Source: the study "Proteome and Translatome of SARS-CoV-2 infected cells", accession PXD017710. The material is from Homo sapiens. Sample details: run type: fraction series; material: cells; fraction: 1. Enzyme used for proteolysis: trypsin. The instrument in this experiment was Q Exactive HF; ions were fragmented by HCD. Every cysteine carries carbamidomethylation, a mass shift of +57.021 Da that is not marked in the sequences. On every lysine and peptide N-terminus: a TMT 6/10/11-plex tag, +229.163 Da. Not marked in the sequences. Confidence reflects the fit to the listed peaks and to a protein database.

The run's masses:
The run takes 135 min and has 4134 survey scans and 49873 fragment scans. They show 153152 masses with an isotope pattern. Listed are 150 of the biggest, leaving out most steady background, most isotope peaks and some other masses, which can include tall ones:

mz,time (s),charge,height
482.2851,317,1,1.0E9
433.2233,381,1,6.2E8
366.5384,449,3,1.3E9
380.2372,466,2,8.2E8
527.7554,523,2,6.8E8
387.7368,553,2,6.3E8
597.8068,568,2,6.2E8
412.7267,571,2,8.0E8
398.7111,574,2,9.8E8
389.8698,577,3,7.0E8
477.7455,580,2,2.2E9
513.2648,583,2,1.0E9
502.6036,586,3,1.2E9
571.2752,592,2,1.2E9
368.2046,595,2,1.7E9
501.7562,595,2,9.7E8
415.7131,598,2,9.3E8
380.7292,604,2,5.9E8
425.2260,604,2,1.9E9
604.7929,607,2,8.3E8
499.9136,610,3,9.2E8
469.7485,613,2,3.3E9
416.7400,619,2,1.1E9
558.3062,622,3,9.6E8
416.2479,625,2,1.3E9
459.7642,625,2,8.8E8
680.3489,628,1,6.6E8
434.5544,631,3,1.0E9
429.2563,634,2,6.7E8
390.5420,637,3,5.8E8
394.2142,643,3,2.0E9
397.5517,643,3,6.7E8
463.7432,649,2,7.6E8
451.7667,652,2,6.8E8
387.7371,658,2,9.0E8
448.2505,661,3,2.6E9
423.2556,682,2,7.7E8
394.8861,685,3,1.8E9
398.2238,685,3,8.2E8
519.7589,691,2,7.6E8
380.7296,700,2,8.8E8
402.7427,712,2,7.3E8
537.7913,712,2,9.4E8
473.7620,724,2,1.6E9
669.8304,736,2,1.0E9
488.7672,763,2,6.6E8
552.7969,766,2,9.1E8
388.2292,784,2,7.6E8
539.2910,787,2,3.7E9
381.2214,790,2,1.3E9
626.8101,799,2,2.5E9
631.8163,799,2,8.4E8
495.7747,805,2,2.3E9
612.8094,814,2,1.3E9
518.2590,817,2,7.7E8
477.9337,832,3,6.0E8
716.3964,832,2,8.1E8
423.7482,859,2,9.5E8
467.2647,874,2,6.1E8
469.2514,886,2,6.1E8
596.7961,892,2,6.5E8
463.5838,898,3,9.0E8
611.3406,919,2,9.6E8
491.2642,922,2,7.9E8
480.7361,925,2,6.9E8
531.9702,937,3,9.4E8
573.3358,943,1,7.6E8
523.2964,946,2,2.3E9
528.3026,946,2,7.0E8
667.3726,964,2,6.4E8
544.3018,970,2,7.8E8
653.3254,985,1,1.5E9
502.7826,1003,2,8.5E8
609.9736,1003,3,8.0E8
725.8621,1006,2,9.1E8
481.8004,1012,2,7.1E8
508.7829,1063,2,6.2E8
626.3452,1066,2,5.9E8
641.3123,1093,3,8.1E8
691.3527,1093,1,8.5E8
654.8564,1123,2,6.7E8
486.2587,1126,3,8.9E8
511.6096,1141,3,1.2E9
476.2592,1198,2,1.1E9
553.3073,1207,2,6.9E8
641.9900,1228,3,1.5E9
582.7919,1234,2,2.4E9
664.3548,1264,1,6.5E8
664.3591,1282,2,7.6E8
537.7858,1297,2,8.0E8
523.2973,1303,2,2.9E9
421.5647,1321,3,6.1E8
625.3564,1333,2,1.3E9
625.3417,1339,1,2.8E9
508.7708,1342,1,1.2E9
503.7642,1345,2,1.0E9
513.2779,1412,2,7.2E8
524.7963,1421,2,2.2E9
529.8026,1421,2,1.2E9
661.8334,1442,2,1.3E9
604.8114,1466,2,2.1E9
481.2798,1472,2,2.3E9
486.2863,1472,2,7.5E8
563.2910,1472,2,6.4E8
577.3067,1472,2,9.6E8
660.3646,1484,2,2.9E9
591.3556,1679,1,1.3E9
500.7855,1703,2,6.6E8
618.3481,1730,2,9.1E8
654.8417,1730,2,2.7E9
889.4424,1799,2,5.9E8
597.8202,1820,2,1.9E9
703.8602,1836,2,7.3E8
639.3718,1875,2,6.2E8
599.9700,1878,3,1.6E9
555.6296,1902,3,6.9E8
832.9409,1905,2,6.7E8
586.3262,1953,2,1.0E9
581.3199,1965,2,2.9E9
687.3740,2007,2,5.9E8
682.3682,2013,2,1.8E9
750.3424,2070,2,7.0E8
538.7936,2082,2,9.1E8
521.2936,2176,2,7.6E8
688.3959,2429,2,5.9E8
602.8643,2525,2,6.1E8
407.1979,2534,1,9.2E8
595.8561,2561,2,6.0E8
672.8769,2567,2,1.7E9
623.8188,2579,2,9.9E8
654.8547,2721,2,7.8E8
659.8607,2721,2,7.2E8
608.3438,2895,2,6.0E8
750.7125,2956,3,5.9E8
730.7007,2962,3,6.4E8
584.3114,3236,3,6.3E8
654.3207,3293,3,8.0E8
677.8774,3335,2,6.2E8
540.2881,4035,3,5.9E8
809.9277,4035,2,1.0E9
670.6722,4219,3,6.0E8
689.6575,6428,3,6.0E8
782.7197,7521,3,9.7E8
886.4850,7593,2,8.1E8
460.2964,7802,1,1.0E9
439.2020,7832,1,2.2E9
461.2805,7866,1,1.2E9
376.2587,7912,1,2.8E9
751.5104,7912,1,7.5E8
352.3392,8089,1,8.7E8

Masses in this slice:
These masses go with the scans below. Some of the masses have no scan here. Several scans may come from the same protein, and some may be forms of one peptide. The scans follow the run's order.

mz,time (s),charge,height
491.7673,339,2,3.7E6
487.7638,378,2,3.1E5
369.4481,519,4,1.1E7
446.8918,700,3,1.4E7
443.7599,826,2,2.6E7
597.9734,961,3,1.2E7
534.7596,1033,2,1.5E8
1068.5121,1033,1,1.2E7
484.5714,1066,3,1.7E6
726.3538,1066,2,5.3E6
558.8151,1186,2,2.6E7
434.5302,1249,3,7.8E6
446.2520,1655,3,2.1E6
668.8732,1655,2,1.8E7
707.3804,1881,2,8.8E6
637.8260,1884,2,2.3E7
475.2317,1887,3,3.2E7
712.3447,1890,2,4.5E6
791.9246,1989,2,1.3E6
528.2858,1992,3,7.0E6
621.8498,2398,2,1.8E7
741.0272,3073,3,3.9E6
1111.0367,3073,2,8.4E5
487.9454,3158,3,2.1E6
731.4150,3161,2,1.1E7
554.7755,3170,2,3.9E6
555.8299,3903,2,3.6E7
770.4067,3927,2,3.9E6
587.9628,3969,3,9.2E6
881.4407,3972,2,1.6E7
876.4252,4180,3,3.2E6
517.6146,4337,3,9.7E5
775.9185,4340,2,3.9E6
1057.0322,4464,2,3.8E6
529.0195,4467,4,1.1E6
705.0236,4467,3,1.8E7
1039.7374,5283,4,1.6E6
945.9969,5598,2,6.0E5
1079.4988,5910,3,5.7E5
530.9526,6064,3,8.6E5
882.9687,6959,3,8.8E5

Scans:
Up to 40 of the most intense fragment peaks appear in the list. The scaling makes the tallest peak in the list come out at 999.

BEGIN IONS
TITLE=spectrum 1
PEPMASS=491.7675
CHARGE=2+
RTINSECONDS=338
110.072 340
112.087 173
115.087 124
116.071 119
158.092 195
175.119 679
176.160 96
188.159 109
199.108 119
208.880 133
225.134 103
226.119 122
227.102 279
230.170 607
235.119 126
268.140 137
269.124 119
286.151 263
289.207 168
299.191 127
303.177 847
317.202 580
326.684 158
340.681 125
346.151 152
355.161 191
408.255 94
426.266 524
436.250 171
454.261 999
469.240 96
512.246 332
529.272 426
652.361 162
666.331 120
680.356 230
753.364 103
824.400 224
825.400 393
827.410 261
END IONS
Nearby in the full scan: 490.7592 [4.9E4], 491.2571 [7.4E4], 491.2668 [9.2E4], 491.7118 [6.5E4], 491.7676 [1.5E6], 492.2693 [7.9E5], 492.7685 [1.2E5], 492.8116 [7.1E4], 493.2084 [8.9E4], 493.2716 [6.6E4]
Top hit: SHPGEAR
Reliability: speculative, 15%
Other contenders: SHPEGAR (speculative, 5%)
From: Olfactory receptor 4D2 (OR4D2, P58180), if the peptide is right
What each peak is, assuming the first:
110.072 → immonium H
112.087 → immonium R-NH3
158.092 → y1-NH3
175.119 → y1
230.170 → tag ion
235.119 → internal-HP
289.207 → a1
317.202 → b1
355.161 → internal-PGEA
426.266 → a2
436.250 → b2-H2O
454.261 → b2
512.246 → y5-NH3
529.272 → y5
666.331 → y6

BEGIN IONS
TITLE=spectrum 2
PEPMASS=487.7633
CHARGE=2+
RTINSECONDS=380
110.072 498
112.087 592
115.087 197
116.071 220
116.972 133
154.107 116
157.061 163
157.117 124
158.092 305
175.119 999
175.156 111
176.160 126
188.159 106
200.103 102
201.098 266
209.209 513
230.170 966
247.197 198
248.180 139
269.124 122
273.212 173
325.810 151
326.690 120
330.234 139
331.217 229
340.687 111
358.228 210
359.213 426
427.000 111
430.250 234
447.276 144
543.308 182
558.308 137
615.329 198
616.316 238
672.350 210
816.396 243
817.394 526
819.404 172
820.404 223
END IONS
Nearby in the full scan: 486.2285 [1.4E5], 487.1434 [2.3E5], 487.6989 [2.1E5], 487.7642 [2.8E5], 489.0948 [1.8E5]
Top hit: EAQGGQR
Reliability: good, 90%
From: Unconventional myosin-VIIb (MYO7B, Q6PIF6)
What each peak is:
112.087 → immonium R-NH3
158.092 → y1-NH3
175.119 → y1
230.170 → tag ion
331.217 → a1
359.213 → b1
430.250 → b2
558.308 → b3
615.329 → b4
616.316 → y6
672.350 → b5

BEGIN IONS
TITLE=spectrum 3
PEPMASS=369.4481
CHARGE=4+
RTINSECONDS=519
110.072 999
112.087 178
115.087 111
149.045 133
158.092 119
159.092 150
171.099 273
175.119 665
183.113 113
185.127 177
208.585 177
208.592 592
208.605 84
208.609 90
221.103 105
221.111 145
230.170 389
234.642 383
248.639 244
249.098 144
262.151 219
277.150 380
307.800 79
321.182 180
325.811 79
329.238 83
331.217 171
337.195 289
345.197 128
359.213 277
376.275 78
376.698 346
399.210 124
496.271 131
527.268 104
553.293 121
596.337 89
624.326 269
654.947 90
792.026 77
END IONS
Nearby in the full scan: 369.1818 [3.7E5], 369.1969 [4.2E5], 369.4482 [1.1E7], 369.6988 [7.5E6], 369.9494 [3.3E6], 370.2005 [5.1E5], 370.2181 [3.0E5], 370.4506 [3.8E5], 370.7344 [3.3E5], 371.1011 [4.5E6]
Top hit: EHGAQVPQHSR
Reliability: firm, 99%
From: Unconventional myosin-VIIb (MYO7B, Q6PIF6)
What each peak is:
110.072 → immonium H
112.087 → immonium R-NH3
158.092 → y1-NH3
175.119 → y1
230.170 → tag ion
248.639 → b2^2+
262.151 → y2
277.150 → b3^2+
331.217 → a1
359.213 → b1
376.698 → b5^2+
399.210 → y3
496.271 → b2
527.268 → y4
553.293 → b3
596.337 → a4
624.326 → b4

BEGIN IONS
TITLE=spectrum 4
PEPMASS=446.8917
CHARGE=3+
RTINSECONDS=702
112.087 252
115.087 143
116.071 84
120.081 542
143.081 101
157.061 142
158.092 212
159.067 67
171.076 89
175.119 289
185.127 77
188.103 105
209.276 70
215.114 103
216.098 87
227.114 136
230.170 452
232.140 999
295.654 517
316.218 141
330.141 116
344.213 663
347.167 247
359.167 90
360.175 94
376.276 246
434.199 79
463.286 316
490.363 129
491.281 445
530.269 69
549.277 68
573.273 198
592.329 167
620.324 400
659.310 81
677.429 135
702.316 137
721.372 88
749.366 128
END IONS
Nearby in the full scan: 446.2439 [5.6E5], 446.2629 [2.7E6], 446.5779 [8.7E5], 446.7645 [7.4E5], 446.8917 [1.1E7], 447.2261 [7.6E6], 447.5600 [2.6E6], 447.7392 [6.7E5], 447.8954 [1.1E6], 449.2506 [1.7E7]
Top hit: NFEESRDGR
Reliability: firm, 99%
From: DnaJ homolog subfamily C member 8 (DNAJC8, O75937)
What each peak is:
112.087 → immonium R-NH3
120.081 → immonium F
158.092 → y1-NH3
175.119 → y1
215.114 → y2-NH3
230.170 → tag ion
232.140 → y2
295.654 → y5^2+
316.218 → a1
330.141 → y3-NH3
344.213 → b1
347.167 → y3
359.167 → internal-SRD
360.175 → y6^2+
463.286 → a2
491.281 → b2
573.273 → y5-NH3
592.329 → a3
620.324 → b3
702.316 → y6-NH3
721.372 → a4
749.366 → b4

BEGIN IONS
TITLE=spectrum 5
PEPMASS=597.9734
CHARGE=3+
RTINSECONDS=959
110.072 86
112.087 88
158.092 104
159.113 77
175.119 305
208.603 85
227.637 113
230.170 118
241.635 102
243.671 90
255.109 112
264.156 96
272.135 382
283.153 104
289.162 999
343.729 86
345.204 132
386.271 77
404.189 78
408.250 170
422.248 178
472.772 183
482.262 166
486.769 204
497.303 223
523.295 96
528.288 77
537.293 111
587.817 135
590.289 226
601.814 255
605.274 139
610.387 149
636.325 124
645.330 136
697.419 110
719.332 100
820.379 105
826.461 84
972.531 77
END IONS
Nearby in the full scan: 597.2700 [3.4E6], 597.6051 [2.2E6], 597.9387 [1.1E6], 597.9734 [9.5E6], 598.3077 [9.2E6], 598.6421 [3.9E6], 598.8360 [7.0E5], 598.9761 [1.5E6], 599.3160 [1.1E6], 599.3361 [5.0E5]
Top hit: RQISEETESVDNR
Reliability: firm, 99%
From: E3 ubiquitin-protein ligase NEDD4 (NEDD4, P46934)
What each peak is:
112.087 → immonium R-NH3
158.092 → y1-NH3
175.119 → y1
230.170 → tag ion
272.135 → y2-NH3
289.162 → y2
386.271 → b1
404.189 → y3
422.248 → b5^2+
486.769 → b6^2+
497.303 → b2-NH3
528.288 → b7-H2O^2+
537.293 → b7^2+
590.289 → y5
601.814 → b8^2+
610.387 → b3-NH3
636.325 → b9-H2O^2+
645.330 → b9^2+
697.419 → b4-NH3
719.332 → y6
820.379 → y7
826.461 → b5-NH3
972.531 → b6

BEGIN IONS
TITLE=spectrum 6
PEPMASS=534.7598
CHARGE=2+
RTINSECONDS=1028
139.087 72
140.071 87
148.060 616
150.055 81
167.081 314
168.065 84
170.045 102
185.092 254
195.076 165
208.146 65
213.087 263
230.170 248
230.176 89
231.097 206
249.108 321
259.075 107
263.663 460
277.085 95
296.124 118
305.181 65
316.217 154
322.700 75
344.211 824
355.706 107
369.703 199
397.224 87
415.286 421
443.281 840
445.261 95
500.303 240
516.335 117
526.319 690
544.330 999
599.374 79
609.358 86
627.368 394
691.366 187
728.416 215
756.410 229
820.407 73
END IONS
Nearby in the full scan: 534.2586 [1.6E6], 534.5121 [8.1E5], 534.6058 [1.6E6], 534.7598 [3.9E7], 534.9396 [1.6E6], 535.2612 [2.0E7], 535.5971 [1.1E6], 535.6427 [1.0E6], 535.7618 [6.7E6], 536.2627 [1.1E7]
Top hit: NVTM(ox)ETE
Reliability: firm, 99%
From: Signal recognition particle 9 kDa protein (SRP9, P49458)
What each peak is:
148.060 → y1
230.170 → tag ion
231.097 → y2-H2O
249.108 → y2
259.075 → internal-M(ox)E-H2O
277.085 → internal-M(ox)E
316.217 → a1
344.211 → b1
415.286 → a2
443.281 → b2
516.335 → a3
526.319 → b3-H2O
544.330 → b3
627.368 → b4-CH4SO
691.366 → b4
756.410 → b5-CH4SO
820.407 → b5

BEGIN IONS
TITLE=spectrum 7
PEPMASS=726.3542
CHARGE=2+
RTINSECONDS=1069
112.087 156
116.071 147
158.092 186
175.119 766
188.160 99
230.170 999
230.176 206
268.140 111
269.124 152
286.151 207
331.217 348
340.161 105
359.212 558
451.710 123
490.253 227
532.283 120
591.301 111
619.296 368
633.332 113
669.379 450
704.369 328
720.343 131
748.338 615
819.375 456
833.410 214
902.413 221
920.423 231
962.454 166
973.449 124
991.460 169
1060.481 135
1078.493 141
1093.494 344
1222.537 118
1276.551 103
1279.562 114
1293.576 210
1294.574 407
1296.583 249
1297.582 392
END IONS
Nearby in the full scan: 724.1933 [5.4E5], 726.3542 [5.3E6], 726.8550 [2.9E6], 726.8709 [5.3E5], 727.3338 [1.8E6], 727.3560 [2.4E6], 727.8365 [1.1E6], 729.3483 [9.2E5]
Top hit: EMEEATASAQR
Reliability: firm, 99%
From: Vacuolar protein sorting-associated protein 18 homolog (VPS18, Q9P253)
What each peak is:
112.087 → immonium R-NH3
158.092 → y1-NH3
175.119 → y1
230.170 → tag ion
286.151 → y2-NH3
331.217 → a1
359.212 → b1
490.253 → b2
532.283 → y5
591.301 → a3
619.296 → b3
633.332 → y6
704.369 → y7
720.343 → a4
748.338 → b4
819.375 → b5
833.410 → y8
902.413 → b6-H2O
920.423 → b6
962.454 → y9
973.449 → b7-H2O
991.460 → b7
1060.481 → b8-H2O
1078.493 → b8
1093.494 → y10

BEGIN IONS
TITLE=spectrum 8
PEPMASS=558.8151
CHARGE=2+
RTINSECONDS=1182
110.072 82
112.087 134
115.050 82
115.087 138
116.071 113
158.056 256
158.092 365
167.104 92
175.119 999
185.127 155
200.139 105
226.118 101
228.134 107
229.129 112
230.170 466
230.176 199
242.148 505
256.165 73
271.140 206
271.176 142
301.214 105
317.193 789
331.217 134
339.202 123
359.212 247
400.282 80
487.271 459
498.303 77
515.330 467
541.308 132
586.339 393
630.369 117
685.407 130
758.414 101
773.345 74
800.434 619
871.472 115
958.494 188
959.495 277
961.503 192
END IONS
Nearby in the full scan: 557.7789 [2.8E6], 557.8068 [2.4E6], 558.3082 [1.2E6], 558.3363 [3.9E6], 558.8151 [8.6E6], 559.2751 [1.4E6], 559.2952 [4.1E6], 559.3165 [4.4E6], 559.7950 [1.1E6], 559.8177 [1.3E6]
Top hit: EQVVDAAR
Reliability: firm, 99%
From: Unconventional myosin-VIIb (MYO7B, Q6PIF6)
What each peak is:
112.087 → immonium R-NH3
158.092 → y1-NH3
175.119 → y1
200.139 → internal-QV-CO
228.134 → internal-QV
229.129 → y2-NH3
230.170 → tag ion
317.193 → y3
331.217 → a1
359.212 → b1
487.271 → b2
586.339 → b3
685.407 → b4
758.414 → y7
800.434 → b5
871.472 → b6

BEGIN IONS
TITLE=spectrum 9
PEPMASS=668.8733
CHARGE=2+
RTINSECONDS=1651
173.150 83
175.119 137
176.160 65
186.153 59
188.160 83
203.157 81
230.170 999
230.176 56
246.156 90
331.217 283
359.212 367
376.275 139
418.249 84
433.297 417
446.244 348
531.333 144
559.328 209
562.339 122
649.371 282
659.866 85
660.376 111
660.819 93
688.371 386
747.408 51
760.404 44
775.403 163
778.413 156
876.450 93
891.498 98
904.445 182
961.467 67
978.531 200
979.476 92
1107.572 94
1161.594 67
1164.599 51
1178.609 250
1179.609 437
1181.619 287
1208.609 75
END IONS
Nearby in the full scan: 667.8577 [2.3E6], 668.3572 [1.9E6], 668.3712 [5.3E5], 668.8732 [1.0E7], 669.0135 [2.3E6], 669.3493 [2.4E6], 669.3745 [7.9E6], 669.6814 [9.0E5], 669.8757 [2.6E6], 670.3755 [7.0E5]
Top hit: ESLESEGK
Reliability: firm, 99%
From: Arginyl-tRNA--protein transferase 1 (ATE1, O95260)
What each peak is:
230.170 → tag ion
331.217 → a1
359.212 → b1
376.275 → y1
418.249 → a2
433.297 → y2
446.244 → b2
531.333 → a3
559.328 → b3
562.339 → y3
649.371 → y4
659.866 → precursor-H2O^2+
660.376 → a4
688.371 → b4
747.408 → a5
760.404 → y5-H2O
775.403 → b5
778.413 → y5
876.450 → a6
891.498 → y6
904.445 → b6
961.467 → b7
978.531 → y7

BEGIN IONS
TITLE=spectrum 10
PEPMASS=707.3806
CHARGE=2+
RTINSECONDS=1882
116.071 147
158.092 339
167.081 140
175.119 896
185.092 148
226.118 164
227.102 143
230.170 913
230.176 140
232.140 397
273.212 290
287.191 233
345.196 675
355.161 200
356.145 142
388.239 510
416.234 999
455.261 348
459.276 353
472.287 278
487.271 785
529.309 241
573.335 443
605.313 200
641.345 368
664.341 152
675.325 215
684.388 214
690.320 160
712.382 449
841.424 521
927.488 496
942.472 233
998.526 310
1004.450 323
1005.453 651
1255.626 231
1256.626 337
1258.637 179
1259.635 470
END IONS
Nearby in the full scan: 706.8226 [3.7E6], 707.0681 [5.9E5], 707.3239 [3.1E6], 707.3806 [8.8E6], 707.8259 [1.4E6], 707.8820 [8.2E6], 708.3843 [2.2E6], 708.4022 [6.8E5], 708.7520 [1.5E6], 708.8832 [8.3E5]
Top hit: GEAPGAETPSLR
Reliability: firm, 99%
From: Transmembrane and ubiquitin-like domain-containing protein 1 (TMUB1, Q9BVT8)
What each peak is:
158.092 → y1-NH3
167.081 → internal-PS-H2O
175.119 → y1
185.092 → internal-PS
226.118 → internal-APG
230.170 → tag ion
287.191 → b1
355.161 → internal-EAPG
388.239 → a2
416.234 → b2
455.261 → y4-NH3
459.276 → a3
472.287 → y4
487.271 → b3
573.335 → y5
641.345 → b5
684.388 → a6
712.382 → b6
841.424 → b7
927.488 → y9
942.472 → b8
998.526 → y10

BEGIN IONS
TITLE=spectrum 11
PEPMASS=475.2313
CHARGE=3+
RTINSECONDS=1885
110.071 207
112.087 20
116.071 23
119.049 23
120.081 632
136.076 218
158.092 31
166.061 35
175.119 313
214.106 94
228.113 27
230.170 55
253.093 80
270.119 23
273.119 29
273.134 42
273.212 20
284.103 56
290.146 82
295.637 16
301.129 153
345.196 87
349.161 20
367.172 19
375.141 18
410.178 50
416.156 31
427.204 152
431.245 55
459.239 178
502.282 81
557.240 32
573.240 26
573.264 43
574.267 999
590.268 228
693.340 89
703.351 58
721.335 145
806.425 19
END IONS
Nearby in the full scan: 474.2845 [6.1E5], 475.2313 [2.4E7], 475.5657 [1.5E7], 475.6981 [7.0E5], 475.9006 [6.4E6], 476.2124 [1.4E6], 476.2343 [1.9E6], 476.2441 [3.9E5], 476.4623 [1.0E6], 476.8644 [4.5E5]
Top hit: DNDFIYHDR
Reliability: firm, 99%
From: Programmed cell death 6-interacting protein (PDCD6IP, Q8WUM4)
What each peak is:
110.071 → immonium H
112.087 → immonium R-NH3
120.081 → immonium F
136.076 → immonium Y
158.092 → y1-NH3
175.119 → y1
214.106 → y3^2+
230.170 → tag ion
253.093 → internal-HD
273.119 → y2-NH3
273.134 → internal-YH-CO
290.146 → y2
295.637 → y4^2+
301.129 → internal-YH
345.196 → b1
410.178 → y3-NH3
416.156 → internal-YHD
427.204 → y3
431.245 → a2
459.239 → b2
557.240 → b3-NH3
573.240 → y4-NH3
574.267 → b3
590.268 → y4
693.340 → a4
703.351 → y5
721.335 → b4

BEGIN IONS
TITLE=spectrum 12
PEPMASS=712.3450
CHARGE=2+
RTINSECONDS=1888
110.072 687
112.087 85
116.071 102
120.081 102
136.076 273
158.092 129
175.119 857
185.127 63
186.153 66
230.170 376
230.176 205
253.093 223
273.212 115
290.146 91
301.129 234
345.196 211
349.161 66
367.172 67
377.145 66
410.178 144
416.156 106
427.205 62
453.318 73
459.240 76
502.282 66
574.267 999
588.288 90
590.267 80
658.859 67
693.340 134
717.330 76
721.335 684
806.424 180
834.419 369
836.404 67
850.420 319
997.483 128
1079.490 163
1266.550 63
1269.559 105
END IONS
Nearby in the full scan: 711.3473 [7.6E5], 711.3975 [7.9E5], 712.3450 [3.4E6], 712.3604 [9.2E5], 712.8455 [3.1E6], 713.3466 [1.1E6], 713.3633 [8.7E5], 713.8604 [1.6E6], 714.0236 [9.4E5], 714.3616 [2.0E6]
The same neutral mass as scan 11, at another charge and at about the same time. Recurring here: scan 11's b1, b2, b3, b4, y1, y2, y3 and y4.
Top hit: DNDFIYHDR
Reliability: firm, 99%
From: Programmed cell death 6-interacting protein (PDCD6IP, Q8WUM4)
What each peak is:
110.072 → immonium H
112.087 → immonium R-NH3
120.081 → immonium F
136.076 → immonium Y
158.092 → y1-NH3
175.119 → y1
230.170 → tag ion
253.093 → internal-HD
290.146 → y2
301.129 → internal-YH
345.196 → b1
377.145 → internal-NDF
410.178 → y3-NH3
416.156 → internal-YHD
427.205 → y3
459.240 → b2
574.267 → b3
590.267 → y4
693.340 → a4
721.335 → b4
806.424 → a5
834.419 → b5
850.420 → y6
997.483 → b6
1079.490 → y8

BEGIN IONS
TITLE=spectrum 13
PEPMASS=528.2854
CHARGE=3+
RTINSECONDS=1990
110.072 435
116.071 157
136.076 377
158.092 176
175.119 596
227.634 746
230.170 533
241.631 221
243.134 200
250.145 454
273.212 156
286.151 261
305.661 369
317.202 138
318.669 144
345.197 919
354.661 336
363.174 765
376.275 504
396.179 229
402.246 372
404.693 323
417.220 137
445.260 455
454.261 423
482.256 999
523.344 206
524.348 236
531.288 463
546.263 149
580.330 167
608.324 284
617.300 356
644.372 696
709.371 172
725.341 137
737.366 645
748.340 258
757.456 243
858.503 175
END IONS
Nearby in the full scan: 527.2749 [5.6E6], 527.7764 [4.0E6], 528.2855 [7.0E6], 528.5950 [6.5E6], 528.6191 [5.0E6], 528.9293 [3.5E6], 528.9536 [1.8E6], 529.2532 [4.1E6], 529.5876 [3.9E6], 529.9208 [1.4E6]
Top hit: DHQDTLLEVQR
Reliability: firm, 99%
From: Unconventional myosin-VIIb (MYO7B, Q6PIF6)
What each peak is:
110.072 → immonium H
158.092 → y1-NH3
175.119 → y1
230.170 → tag ion
241.631 → b2^2+
243.134 → internal-LE
286.151 → y2-NH3
305.661 → b3^2+
317.202 → a1
345.197 → b1
354.661 → b4-NH3^2+
363.174 → b4^2+
402.246 → y3
404.693 → b5-H2O^2+
454.261 → a2
482.256 → b2
531.288 → y4
644.372 → y5
725.341 → b4
757.456 → y6
858.503 → y7
Apparently also in the isolation window: SQYEVMAEQNR/3 at m/z 528.59, with y3 417.220, b2 445.260, y4 546.263, b3 608.324, y5 617.300, b4 737.366, y6 748.340

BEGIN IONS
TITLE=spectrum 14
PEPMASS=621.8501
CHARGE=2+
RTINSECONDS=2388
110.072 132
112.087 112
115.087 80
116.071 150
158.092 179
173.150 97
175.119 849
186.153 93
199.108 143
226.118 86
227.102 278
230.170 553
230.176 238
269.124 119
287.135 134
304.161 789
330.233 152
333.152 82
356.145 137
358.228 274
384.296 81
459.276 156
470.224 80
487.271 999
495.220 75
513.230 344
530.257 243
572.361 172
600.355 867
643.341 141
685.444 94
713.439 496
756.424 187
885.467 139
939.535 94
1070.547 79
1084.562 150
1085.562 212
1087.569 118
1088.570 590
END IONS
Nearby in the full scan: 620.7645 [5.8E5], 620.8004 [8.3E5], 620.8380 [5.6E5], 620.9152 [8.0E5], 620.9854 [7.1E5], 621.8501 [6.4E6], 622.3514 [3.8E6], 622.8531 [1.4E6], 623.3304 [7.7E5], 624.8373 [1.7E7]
Top hit: QEILPEER
Reliability: firm, 99%
From: Cold shock domain-containing protein E1 (CSDE1, O75534)
What each peak is:
112.087 → immonium R-NH3
158.092 → y1-NH3
175.119 → y1
199.108 → internal-PE-CO
227.102 → internal-PE
230.170 → tag ion
287.135 → y2-NH3
304.161 → y2
330.233 → a1
356.145 → internal-PEE
358.228 → b1
459.276 → a2
487.271 → b2
513.230 → y4-NH3
530.257 → y4
572.361 → a3
600.355 → b3
643.341 → y5
685.444 → a4
713.439 → b4
756.424 → y6
885.467 → y7
939.535 → b6

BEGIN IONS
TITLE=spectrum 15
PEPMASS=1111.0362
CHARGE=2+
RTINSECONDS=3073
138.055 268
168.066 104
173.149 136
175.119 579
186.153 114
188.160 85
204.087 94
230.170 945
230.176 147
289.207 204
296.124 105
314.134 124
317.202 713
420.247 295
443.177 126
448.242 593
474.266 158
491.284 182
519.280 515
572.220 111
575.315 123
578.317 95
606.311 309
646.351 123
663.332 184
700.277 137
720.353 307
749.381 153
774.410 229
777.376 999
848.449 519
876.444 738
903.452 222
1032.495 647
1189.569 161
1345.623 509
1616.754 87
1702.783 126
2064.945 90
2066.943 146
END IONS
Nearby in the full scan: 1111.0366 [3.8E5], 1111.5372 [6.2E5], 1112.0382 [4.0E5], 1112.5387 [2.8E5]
Top hit: SMASGGGVPTDEEQATGLER
Reliability: firm, 99%
From: Cytochrome c oxidase subunit 5B, mitochondrial (COX5B, P10606)
What each peak is:
175.119 → y1
230.170 → tag ion
289.207 → a1
296.124 → internal-PTD-H2O
314.134 → internal-PTD
317.202 → b1
420.247 → a2
443.177 → internal-PTDE
448.242 → b2
474.266 → y4
491.284 → a3
519.280 → b3
572.220 → internal-PTDEE
575.315 → y5
578.317 → a4
606.311 → b4
646.351 → y6
663.332 → b5
700.277 → internal-PTDEEQ
720.353 → b6
749.381 → a7
774.410 → y7
777.376 → b7
848.449 → a8
876.444 → b8
903.452 → y8
1032.495 → y9
1189.569 → b11
1345.623 → y12
1702.783 → y17

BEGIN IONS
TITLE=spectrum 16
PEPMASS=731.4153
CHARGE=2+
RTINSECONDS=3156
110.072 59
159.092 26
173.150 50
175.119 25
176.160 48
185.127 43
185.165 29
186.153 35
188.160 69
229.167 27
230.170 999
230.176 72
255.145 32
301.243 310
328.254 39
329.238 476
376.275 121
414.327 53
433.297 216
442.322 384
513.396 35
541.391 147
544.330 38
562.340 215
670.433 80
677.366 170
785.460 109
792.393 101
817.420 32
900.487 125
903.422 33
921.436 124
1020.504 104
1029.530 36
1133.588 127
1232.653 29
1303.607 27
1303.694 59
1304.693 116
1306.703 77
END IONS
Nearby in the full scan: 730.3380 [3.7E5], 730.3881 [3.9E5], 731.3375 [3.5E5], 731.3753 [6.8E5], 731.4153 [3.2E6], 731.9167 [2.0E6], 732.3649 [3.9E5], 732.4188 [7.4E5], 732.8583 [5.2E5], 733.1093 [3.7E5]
Top hit: VLVEDDEGK
Reliability: firm, 99%
From: Unconventional myosin-VIIb (MYO7B, Q6PIF6)
What each peak is:
230.170 → tag ion
301.243 → a1
329.238 → b1
376.275 → y1
414.327 → a2
433.297 → y2
442.322 → b2
513.396 → a3
541.391 → b3
544.330 → y3-H2O
562.340 → y3
670.433 → b4
677.366 → y4
785.460 → b5
792.393 → y5
900.487 → b6
903.422 → y6-H2O
921.436 → y6
1020.504 → y7
1029.530 → b7
1133.588 → y8

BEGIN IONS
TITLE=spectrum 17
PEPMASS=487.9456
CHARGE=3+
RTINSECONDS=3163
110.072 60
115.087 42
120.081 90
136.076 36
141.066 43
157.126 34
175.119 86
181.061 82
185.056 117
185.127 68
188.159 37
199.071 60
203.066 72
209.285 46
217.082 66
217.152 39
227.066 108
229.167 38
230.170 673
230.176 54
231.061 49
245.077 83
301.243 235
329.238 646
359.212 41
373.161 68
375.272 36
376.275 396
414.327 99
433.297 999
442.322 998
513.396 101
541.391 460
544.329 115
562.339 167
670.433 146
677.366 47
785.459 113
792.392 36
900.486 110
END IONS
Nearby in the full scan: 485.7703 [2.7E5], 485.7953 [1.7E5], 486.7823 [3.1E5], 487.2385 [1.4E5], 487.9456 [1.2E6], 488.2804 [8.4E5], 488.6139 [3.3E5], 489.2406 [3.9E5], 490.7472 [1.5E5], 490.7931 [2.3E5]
The same neutral mass as scan 16, in a different charge state and at about the same time. Recurring here: that scan's b4, b5, b6, y1, y2, y3, y4 and y5.
Top hit: VLVEDDEGK
Reliability: firm, 99%
From: Unconventional myosin-VIIb (MYO7B, Q6PIF6)
What each peak is:
203.066 → internal-DD-CO
217.082 → internal-ED-CO
217.152 → y2^2+
227.066 → internal-ED-H2O
230.170 → tag ion
231.061 → internal-DD
245.077 → internal-ED
301.243 → a1
329.238 → b1
376.275 → y1
414.327 → a2
433.297 → y2
442.322 → b2
513.396 → a3
541.391 → b3
544.329 → y3-H2O
562.339 → y3
670.433 → b4
677.366 → y4
785.459 → b5
792.392 → y5
900.486 → b6

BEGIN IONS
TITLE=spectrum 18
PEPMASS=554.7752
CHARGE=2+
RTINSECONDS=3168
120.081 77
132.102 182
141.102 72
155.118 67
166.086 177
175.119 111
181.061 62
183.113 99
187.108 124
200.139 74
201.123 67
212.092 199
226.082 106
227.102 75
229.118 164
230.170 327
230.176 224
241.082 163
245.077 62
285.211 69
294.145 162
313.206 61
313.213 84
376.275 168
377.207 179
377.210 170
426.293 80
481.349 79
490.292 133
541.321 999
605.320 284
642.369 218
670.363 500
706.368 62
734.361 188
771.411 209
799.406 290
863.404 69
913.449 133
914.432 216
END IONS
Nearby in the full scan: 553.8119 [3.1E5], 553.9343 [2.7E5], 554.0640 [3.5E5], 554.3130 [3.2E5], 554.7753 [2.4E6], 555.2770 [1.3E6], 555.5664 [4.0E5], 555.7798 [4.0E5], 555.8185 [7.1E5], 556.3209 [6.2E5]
Top hit: M(ox)LDEENI
Reliability: firm, 99%
From: Tumor necrosis factor alpha-induced protein 8 (TNFAIP8, O95379)
What each peak is:
132.102 → y1
229.118 → y2-NH3
230.170 → tag ion
377.207 → b1
426.293 → b2-CH4SO
490.292 → b2
541.321 → b3-CH4SO
605.320 → b3
670.363 → b4-CH4SO
706.368 → a4
734.361 → b4
799.406 → b5-CH4SO
863.404 → b5
913.449 → b6-CH4SO

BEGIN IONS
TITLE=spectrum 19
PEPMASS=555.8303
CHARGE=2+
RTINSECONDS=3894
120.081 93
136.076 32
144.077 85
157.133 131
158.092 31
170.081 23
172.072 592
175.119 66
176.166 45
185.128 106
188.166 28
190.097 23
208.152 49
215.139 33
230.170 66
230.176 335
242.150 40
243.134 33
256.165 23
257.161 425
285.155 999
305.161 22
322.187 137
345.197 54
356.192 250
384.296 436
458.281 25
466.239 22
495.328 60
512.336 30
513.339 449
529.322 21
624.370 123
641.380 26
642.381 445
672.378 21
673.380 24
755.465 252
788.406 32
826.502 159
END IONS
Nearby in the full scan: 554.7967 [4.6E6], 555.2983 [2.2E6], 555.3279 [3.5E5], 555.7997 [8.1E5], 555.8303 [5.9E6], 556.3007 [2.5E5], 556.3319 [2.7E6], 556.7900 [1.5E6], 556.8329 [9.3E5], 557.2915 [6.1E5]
Top hit: unidentified

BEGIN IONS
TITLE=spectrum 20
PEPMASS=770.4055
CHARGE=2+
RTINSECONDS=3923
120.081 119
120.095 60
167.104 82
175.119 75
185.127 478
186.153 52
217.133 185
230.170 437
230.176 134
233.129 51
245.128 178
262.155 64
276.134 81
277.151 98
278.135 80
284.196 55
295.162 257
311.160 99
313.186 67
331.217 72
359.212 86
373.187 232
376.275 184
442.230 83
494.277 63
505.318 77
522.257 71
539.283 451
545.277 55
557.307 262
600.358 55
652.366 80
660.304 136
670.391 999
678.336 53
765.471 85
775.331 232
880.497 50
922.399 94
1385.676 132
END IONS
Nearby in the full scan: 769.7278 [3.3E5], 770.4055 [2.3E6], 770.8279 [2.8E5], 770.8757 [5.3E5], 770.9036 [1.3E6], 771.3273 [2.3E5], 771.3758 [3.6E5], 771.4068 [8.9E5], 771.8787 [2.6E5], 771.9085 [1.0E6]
Top hit: EGEDDFLEK
Reliability: firm, 99%
From: Methionine synthase (MTR, Q99707)
What each peak is:
120.081 → immonium F
230.170 → tag ion
331.217 → a1
359.212 → b1
376.275 → y1
505.318 → y2
545.277 → b3
660.304 → b4
765.471 → y4
775.331 → b5
880.497 → y5
922.399 → b6

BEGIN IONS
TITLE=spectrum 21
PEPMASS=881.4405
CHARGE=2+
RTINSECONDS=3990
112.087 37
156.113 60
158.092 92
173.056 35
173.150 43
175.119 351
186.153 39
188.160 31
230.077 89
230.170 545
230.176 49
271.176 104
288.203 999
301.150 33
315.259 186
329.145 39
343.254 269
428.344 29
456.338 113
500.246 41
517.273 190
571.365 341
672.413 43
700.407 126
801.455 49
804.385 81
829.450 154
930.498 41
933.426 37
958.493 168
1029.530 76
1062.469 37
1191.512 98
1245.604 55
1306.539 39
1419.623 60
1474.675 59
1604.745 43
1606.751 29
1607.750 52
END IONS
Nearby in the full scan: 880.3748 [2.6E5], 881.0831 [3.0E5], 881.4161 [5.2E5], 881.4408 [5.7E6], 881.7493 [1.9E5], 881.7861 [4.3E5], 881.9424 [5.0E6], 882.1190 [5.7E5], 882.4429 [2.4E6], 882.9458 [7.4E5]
Top hit: LLDEEEATDNDLR
Reliability: firm, 99%
From: Programmed cell death 6-interacting protein (PDCD6IP, Q8WUM4)
What each peak is:
112.087 → immonium R-NH3
158.092 → y1-NH3
175.119 → y1
230.077 → internal-DN
230.170 → tag ion
271.176 → y2-NH3
288.203 → y2
315.259 → a1
343.254 → b1
428.344 → a2
456.338 → b2
500.246 → y4-NH3
517.273 → y4
571.365 → b3
672.413 → a4
700.407 → b4
801.455 → a5
804.385 → y7
829.450 → b5
930.498 → a6
933.426 → y8
958.493 → b6
1029.530 → b7
1062.469 → y9
1191.512 → y10
1245.604 → b9
1306.539 → y11
1419.623 → y12
1474.675 → b11

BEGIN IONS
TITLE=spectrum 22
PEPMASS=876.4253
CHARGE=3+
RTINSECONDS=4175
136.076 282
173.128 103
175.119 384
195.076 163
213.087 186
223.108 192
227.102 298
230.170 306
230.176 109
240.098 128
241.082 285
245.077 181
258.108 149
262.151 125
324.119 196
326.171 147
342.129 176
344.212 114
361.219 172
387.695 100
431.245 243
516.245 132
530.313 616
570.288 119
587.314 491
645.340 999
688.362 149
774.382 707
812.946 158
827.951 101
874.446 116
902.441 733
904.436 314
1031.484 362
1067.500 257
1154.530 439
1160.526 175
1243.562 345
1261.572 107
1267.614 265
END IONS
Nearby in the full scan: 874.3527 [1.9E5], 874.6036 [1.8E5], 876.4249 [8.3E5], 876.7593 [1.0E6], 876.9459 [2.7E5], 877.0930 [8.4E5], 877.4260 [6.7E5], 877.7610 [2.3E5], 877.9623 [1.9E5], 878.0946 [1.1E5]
Top hit: NSVDEQEETVISYESTPEVSR
Reliability: firm, 99%
From: Pleckstrin homology domain-containing family A member 5 (PLEKHA5, Q9HAU0)
What each peak is:
136.076 → immonium Y
175.119 → y1
227.102 → internal-PE
230.170 → tag ion
240.098 → internal-EQ-H2O
245.077 → internal-DE
258.108 → internal-EQ
262.151 → y2
326.171 → internal-PEV
344.212 → b1
361.219 → y3
431.245 → b2
530.313 → b3
570.288 → y5-NH3
587.314 → y5
645.340 → b4
688.362 → y6
774.382 → b5
874.446 → a6
902.441 → b6
904.436 → y8
1031.484 → b7
1067.500 → y9
1154.530 → y10
1160.526 → b8
1243.562 → b9-H2O
1261.572 → b9
1267.614 → y11

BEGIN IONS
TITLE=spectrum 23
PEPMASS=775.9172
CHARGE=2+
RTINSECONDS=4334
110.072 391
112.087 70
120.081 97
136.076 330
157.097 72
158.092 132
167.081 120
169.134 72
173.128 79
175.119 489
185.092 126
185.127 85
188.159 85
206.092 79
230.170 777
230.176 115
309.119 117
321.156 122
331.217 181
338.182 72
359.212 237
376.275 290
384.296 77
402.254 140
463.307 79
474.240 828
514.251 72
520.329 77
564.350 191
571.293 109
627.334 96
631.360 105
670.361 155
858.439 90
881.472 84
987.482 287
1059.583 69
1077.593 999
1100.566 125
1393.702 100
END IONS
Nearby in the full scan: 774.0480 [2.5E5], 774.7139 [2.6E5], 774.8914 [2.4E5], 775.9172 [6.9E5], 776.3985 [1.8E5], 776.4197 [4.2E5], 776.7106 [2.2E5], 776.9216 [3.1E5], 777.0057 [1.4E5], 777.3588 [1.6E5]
Top hit: EDPVSTELIYR
Reliability: firm, 99%
From: Unconventional myosin-VIIb (MYO7B, Q6PIF6)
What each peak is:
112.087 → immonium R-NH3
136.076 → immonium Y
158.092 → y1-NH3
175.119 → y1
230.170 → tag ion
321.156 → y2-NH3
331.217 → a1
338.182 → y2
359.212 → b1
474.240 → b2
514.251 → internal-PVSTE
564.350 → y4
571.293 → b3
627.334 → internal-PVSTEL
670.361 → b4
858.439 → b6
881.472 → y7
987.482 → b7
1059.583 → y9-H2O
1077.593 → y9
1100.566 → b8

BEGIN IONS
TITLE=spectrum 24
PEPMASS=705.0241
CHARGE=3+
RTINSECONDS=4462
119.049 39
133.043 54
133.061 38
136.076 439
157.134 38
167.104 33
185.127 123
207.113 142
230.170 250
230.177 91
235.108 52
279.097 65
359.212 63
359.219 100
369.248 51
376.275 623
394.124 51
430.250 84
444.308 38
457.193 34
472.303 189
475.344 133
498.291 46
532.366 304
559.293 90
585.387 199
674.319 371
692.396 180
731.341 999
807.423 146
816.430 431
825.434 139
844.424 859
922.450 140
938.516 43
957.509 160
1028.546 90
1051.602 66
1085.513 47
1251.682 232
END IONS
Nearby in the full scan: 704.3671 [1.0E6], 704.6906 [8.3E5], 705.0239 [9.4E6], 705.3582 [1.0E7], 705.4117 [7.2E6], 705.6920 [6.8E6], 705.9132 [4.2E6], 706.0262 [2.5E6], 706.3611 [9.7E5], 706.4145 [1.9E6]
Top hit: EAEDGIIAYDDCGVK
Reliability: firm, 99%
From: Cold shock domain-containing protein E1 (CSDE1, O75534)
What each peak is:
133.043 → immonium C(cam)
136.076 → immonium Y
157.134 → internal-IA-CO
185.127 → internal-IA
207.113 → internal-AY-CO
230.170 → tag ion
235.108 → internal-AY
279.097 → internal-YD
359.212 → b1
376.275 → y1
394.124 → internal-YDD
430.250 → b2
475.344 → y2
532.366 → y3
559.293 → b3
674.319 → b4
692.396 → y4
731.341 → b5
807.423 → y5
816.430 → a6
844.424 → b6
922.450 → y6
957.509 → b7
1028.546 → b8
1085.513 → y7

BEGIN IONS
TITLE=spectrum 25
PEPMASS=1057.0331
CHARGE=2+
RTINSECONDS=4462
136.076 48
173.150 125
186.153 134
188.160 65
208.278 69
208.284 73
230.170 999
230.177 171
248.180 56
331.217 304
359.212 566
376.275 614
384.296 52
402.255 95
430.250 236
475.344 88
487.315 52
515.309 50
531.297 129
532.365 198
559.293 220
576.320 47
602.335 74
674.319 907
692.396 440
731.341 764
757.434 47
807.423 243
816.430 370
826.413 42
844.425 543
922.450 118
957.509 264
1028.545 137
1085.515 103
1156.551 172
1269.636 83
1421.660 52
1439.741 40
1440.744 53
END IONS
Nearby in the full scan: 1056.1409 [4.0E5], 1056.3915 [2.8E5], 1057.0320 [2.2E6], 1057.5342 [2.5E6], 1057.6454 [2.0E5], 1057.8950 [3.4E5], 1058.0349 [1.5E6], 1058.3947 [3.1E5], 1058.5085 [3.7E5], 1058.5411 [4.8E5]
Same neutral mass as scan 24, in a different charge state and at about the same time. The peaks in common include scan 24's b8, y1, y2, y3, y4, y5, y6 and y7.
Top hit: EAEDGIIAYDDCGVK
Reliability: firm, 99%
From: Cold shock domain-containing protein E1 (CSDE1, O75534)
What each peak is:
136.076 → immonium Y
230.170 → tag ion
331.217 → a1
359.212 → b1
376.275 → y1
402.255 → a2
430.250 → b2
475.344 → y2
531.297 → a3
532.365 → y3
559.293 → b3
674.319 → b4
692.396 → y4
731.341 → b5
807.423 → y5
816.430 → a6
826.413 → b6-H2O
844.425 → b6
922.450 → y6
957.509 → b7
1028.545 → b8
1085.515 → y7
1156.551 → y8
1269.636 → y9
1421.660 → b11
1439.741 → y11
1440.744 → y11 13C

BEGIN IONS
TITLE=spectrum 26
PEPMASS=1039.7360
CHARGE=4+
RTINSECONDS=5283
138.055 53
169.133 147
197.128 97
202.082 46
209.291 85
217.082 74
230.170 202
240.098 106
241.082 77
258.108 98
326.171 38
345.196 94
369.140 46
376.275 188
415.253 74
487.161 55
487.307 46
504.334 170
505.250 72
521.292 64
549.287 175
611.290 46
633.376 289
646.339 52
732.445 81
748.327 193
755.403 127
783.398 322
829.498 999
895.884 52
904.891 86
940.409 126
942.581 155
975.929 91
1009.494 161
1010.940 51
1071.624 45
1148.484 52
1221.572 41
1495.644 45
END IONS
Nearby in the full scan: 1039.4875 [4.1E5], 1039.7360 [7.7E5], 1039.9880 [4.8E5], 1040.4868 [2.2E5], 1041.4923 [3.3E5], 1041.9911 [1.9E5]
Top hit: unidentified

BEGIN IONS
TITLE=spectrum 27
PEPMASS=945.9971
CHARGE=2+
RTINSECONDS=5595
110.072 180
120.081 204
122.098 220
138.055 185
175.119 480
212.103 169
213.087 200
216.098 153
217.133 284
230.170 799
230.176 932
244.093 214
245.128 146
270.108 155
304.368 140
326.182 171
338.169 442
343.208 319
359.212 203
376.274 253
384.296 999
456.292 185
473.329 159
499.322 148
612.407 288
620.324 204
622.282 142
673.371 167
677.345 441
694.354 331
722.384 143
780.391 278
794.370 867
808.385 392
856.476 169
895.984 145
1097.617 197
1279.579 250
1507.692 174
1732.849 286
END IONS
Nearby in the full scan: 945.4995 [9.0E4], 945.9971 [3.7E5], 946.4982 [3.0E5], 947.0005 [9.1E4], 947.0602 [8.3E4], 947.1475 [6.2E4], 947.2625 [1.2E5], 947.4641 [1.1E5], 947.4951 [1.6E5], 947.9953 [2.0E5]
Top hit: unknown

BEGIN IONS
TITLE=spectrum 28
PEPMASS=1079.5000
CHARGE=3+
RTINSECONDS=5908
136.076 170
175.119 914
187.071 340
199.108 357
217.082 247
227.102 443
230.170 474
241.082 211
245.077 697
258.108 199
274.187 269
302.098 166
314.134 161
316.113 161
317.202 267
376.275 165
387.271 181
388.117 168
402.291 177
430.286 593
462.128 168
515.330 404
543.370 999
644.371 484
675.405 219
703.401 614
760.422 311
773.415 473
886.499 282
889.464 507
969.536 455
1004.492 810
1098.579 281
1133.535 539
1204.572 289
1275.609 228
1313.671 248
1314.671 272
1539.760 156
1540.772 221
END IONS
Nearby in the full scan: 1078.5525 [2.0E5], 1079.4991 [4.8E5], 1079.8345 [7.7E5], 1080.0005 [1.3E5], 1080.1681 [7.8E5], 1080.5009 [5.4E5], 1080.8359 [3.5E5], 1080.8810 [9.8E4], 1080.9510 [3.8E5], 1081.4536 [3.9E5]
Top hit: SLLCGEDEAADENPESQEM(ox)LEEQLVR
Reliability: firm, 99%
From: Exportin-5 (XPO5, Q9HAV4)
What each peak is:
175.119 → y1
187.071 → internal-GE
199.108 → internal-PE-CO
217.082 → internal-ES
227.102 → internal-PE
230.170 → tag ion
245.077 → internal-ED
258.108 → internal-QE
274.187 → y2
302.098 → internal-GED
314.134 → internal-PES
316.113 → internal-DEA
317.202 → b1
387.271 → y3
402.291 → a2
430.286 → b2
462.128 → internal-CGED
515.330 → y4
543.370 → b3
644.371 → y5
675.405 → a4
703.401 → b4
760.422 → b5
773.415 → y6
886.499 → y7
889.464 → b6
969.536 → y8-CH4SO
1004.492 → b7
1098.579 → y9-CH4SO
1133.535 → b8
1204.572 → b9
1275.609 → b10
1313.671 → y11-CH4SO
1314.671 → y11-CH4SO 13C
1539.760 → y13-CH4SO
1540.772 → y13-CH4SO 13C

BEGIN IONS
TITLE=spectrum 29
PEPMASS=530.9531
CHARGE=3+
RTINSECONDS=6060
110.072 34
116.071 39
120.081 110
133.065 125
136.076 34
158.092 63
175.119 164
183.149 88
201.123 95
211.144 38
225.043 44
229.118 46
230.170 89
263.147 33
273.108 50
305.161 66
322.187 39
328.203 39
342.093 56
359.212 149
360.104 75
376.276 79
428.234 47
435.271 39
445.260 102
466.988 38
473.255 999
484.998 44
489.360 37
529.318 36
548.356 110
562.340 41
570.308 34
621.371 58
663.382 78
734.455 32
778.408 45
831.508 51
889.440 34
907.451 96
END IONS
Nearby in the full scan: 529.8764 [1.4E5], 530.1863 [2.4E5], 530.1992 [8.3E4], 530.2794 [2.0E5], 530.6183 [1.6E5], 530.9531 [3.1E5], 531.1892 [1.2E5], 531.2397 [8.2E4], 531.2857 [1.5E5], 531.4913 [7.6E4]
Top hit: ENPIEDDLIFR isolated at M+1
Reliability: firm, 99%
From: Tripartite motif-containing protein 2 (TRIM2, Q9C040)
What each peak is:
120.081 → immonium F
158.092 → y1-NH3
175.119 → y1
183.149 → internal-PI-CO
201.123 → internal-DL-CO
211.144 → internal-PI
229.118 → internal-DL
230.170 → tag ion
305.161 → y2-NH3
322.187 → y2
342.093 → internal-EDD-H2O
359.212 → b1
360.104 → internal-EDD
435.271 → y3
445.260 → a2
473.255 → b2
548.356 → y4
570.308 → b3
663.382 → y5
778.408 → y6
889.440 → y7-H2O
907.451 → y7

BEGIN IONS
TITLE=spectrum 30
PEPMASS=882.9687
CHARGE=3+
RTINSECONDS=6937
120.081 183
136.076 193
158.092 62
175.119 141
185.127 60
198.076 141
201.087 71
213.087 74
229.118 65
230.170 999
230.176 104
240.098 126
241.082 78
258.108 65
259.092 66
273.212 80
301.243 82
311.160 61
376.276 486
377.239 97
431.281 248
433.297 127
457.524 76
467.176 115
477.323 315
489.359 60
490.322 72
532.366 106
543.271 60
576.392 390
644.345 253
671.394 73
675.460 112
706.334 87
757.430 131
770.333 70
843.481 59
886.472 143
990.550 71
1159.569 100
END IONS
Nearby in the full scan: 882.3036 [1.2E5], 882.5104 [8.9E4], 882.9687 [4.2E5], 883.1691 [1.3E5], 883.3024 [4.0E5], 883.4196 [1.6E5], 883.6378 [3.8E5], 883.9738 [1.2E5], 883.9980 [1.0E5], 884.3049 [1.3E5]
Top hit: no reliable match

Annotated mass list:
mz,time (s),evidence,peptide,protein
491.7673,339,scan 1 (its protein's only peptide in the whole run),SHPGEAR (only a guess),"OR4D2, if the peptide is right (rests on one peptide)"
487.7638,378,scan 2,EAQGGQR,MYO7B
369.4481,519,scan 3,EHGAQVPQHSR,MYO7B
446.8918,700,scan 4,NFEESRDGR,DNAJC8
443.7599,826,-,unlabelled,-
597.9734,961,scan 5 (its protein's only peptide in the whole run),RQISEETESVDNR,NEDD4 (rests on one peptide)
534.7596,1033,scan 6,NVTM(ox)ETE,SRP9
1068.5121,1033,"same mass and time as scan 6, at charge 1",NVTM(ox)ETE,SRP9
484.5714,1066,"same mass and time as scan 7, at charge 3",EMEEATASAQR,VPS18
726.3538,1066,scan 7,EMEEATASAQR,VPS18
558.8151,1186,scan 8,EQVVDAAR,MYO7B
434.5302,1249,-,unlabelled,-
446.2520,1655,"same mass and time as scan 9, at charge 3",ESLESEGK,ATE1
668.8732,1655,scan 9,ESLESEGK,ATE1
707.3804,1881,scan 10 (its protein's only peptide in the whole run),GEAPGAETPSLR,TMUB1 (rests on one peptide)
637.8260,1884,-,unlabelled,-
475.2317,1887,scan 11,DNDFIYHDR,PDCD6IP
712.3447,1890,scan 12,DNDFIYHDR,PDCD6IP
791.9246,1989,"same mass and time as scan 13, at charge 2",DHQDTLLEVQR,MYO7B
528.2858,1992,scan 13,DHQDTLLEVQR,MYO7B
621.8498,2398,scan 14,QEILPEER,CSDE1
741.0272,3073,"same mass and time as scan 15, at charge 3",SMASGGGVPTDEEQATGLER,COX5B
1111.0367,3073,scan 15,SMASGGGVPTDEEQATGLER,COX5B
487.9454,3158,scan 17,VLVEDDEGK,MYO7B
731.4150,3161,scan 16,VLVEDDEGK,MYO7B
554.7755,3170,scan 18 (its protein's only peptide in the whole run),M(ox)LDEENI,TNFAIP8 (rests on one peptide)
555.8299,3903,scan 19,unlabelled,-
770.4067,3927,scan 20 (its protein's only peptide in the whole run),EGEDDFLEK,MTR (rests on one peptide)
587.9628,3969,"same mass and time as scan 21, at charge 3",LLDEEEATDNDLR,PDCD6IP
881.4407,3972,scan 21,LLDEEEATDNDLR,PDCD6IP
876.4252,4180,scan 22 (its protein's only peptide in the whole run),NSVDEQEETVISYESTPEVSR,PLEKHA5 (rests on one peptide)
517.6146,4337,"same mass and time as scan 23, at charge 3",EDPVSTELIYR,MYO7B
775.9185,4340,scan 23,EDPVSTELIYR,MYO7B
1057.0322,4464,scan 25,EAEDGIIAYDDCGVK,CSDE1
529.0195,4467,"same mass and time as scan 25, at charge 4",EAEDGIIAYDDCGVK,CSDE1
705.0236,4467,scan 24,EAEDGIIAYDDCGVK,CSDE1
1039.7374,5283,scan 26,unlabelled,-
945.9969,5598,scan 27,unlabelled,-
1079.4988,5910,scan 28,SLLCGEDEAADENPESQEM(ox)LEEQLVR,XPO5
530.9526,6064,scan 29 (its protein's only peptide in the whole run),ENPIEDDLIFR isolated at M+1,TRIM2 (rests on one peptide)
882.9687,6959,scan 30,unlabelled,-

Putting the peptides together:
- Scans 2, 3, 8, 13, 16, 17 and 23: 6 peptides of Unconventional myosin-VIIb (MYO7B, Q6PIF6). These scans cover residues 36-44, 749-759, 1051-1061, 1298-1308, 1394-1401 and 1462-1468 of its 2116 residues.
- Scans 11, 12 and 21: 2 peptides of Programmed cell death 6-interacting protein (PDCD6IP, Q8WUM4). These scans cover residues 314-322 and 457-469 of its 868 residues.
- Scans 14, 24 and 25: 2 peptides of Cold shock domain-containing protein E1 (CSDE1, O75534). These scans cover residues 92-99 and 453-467 of its 798 residues.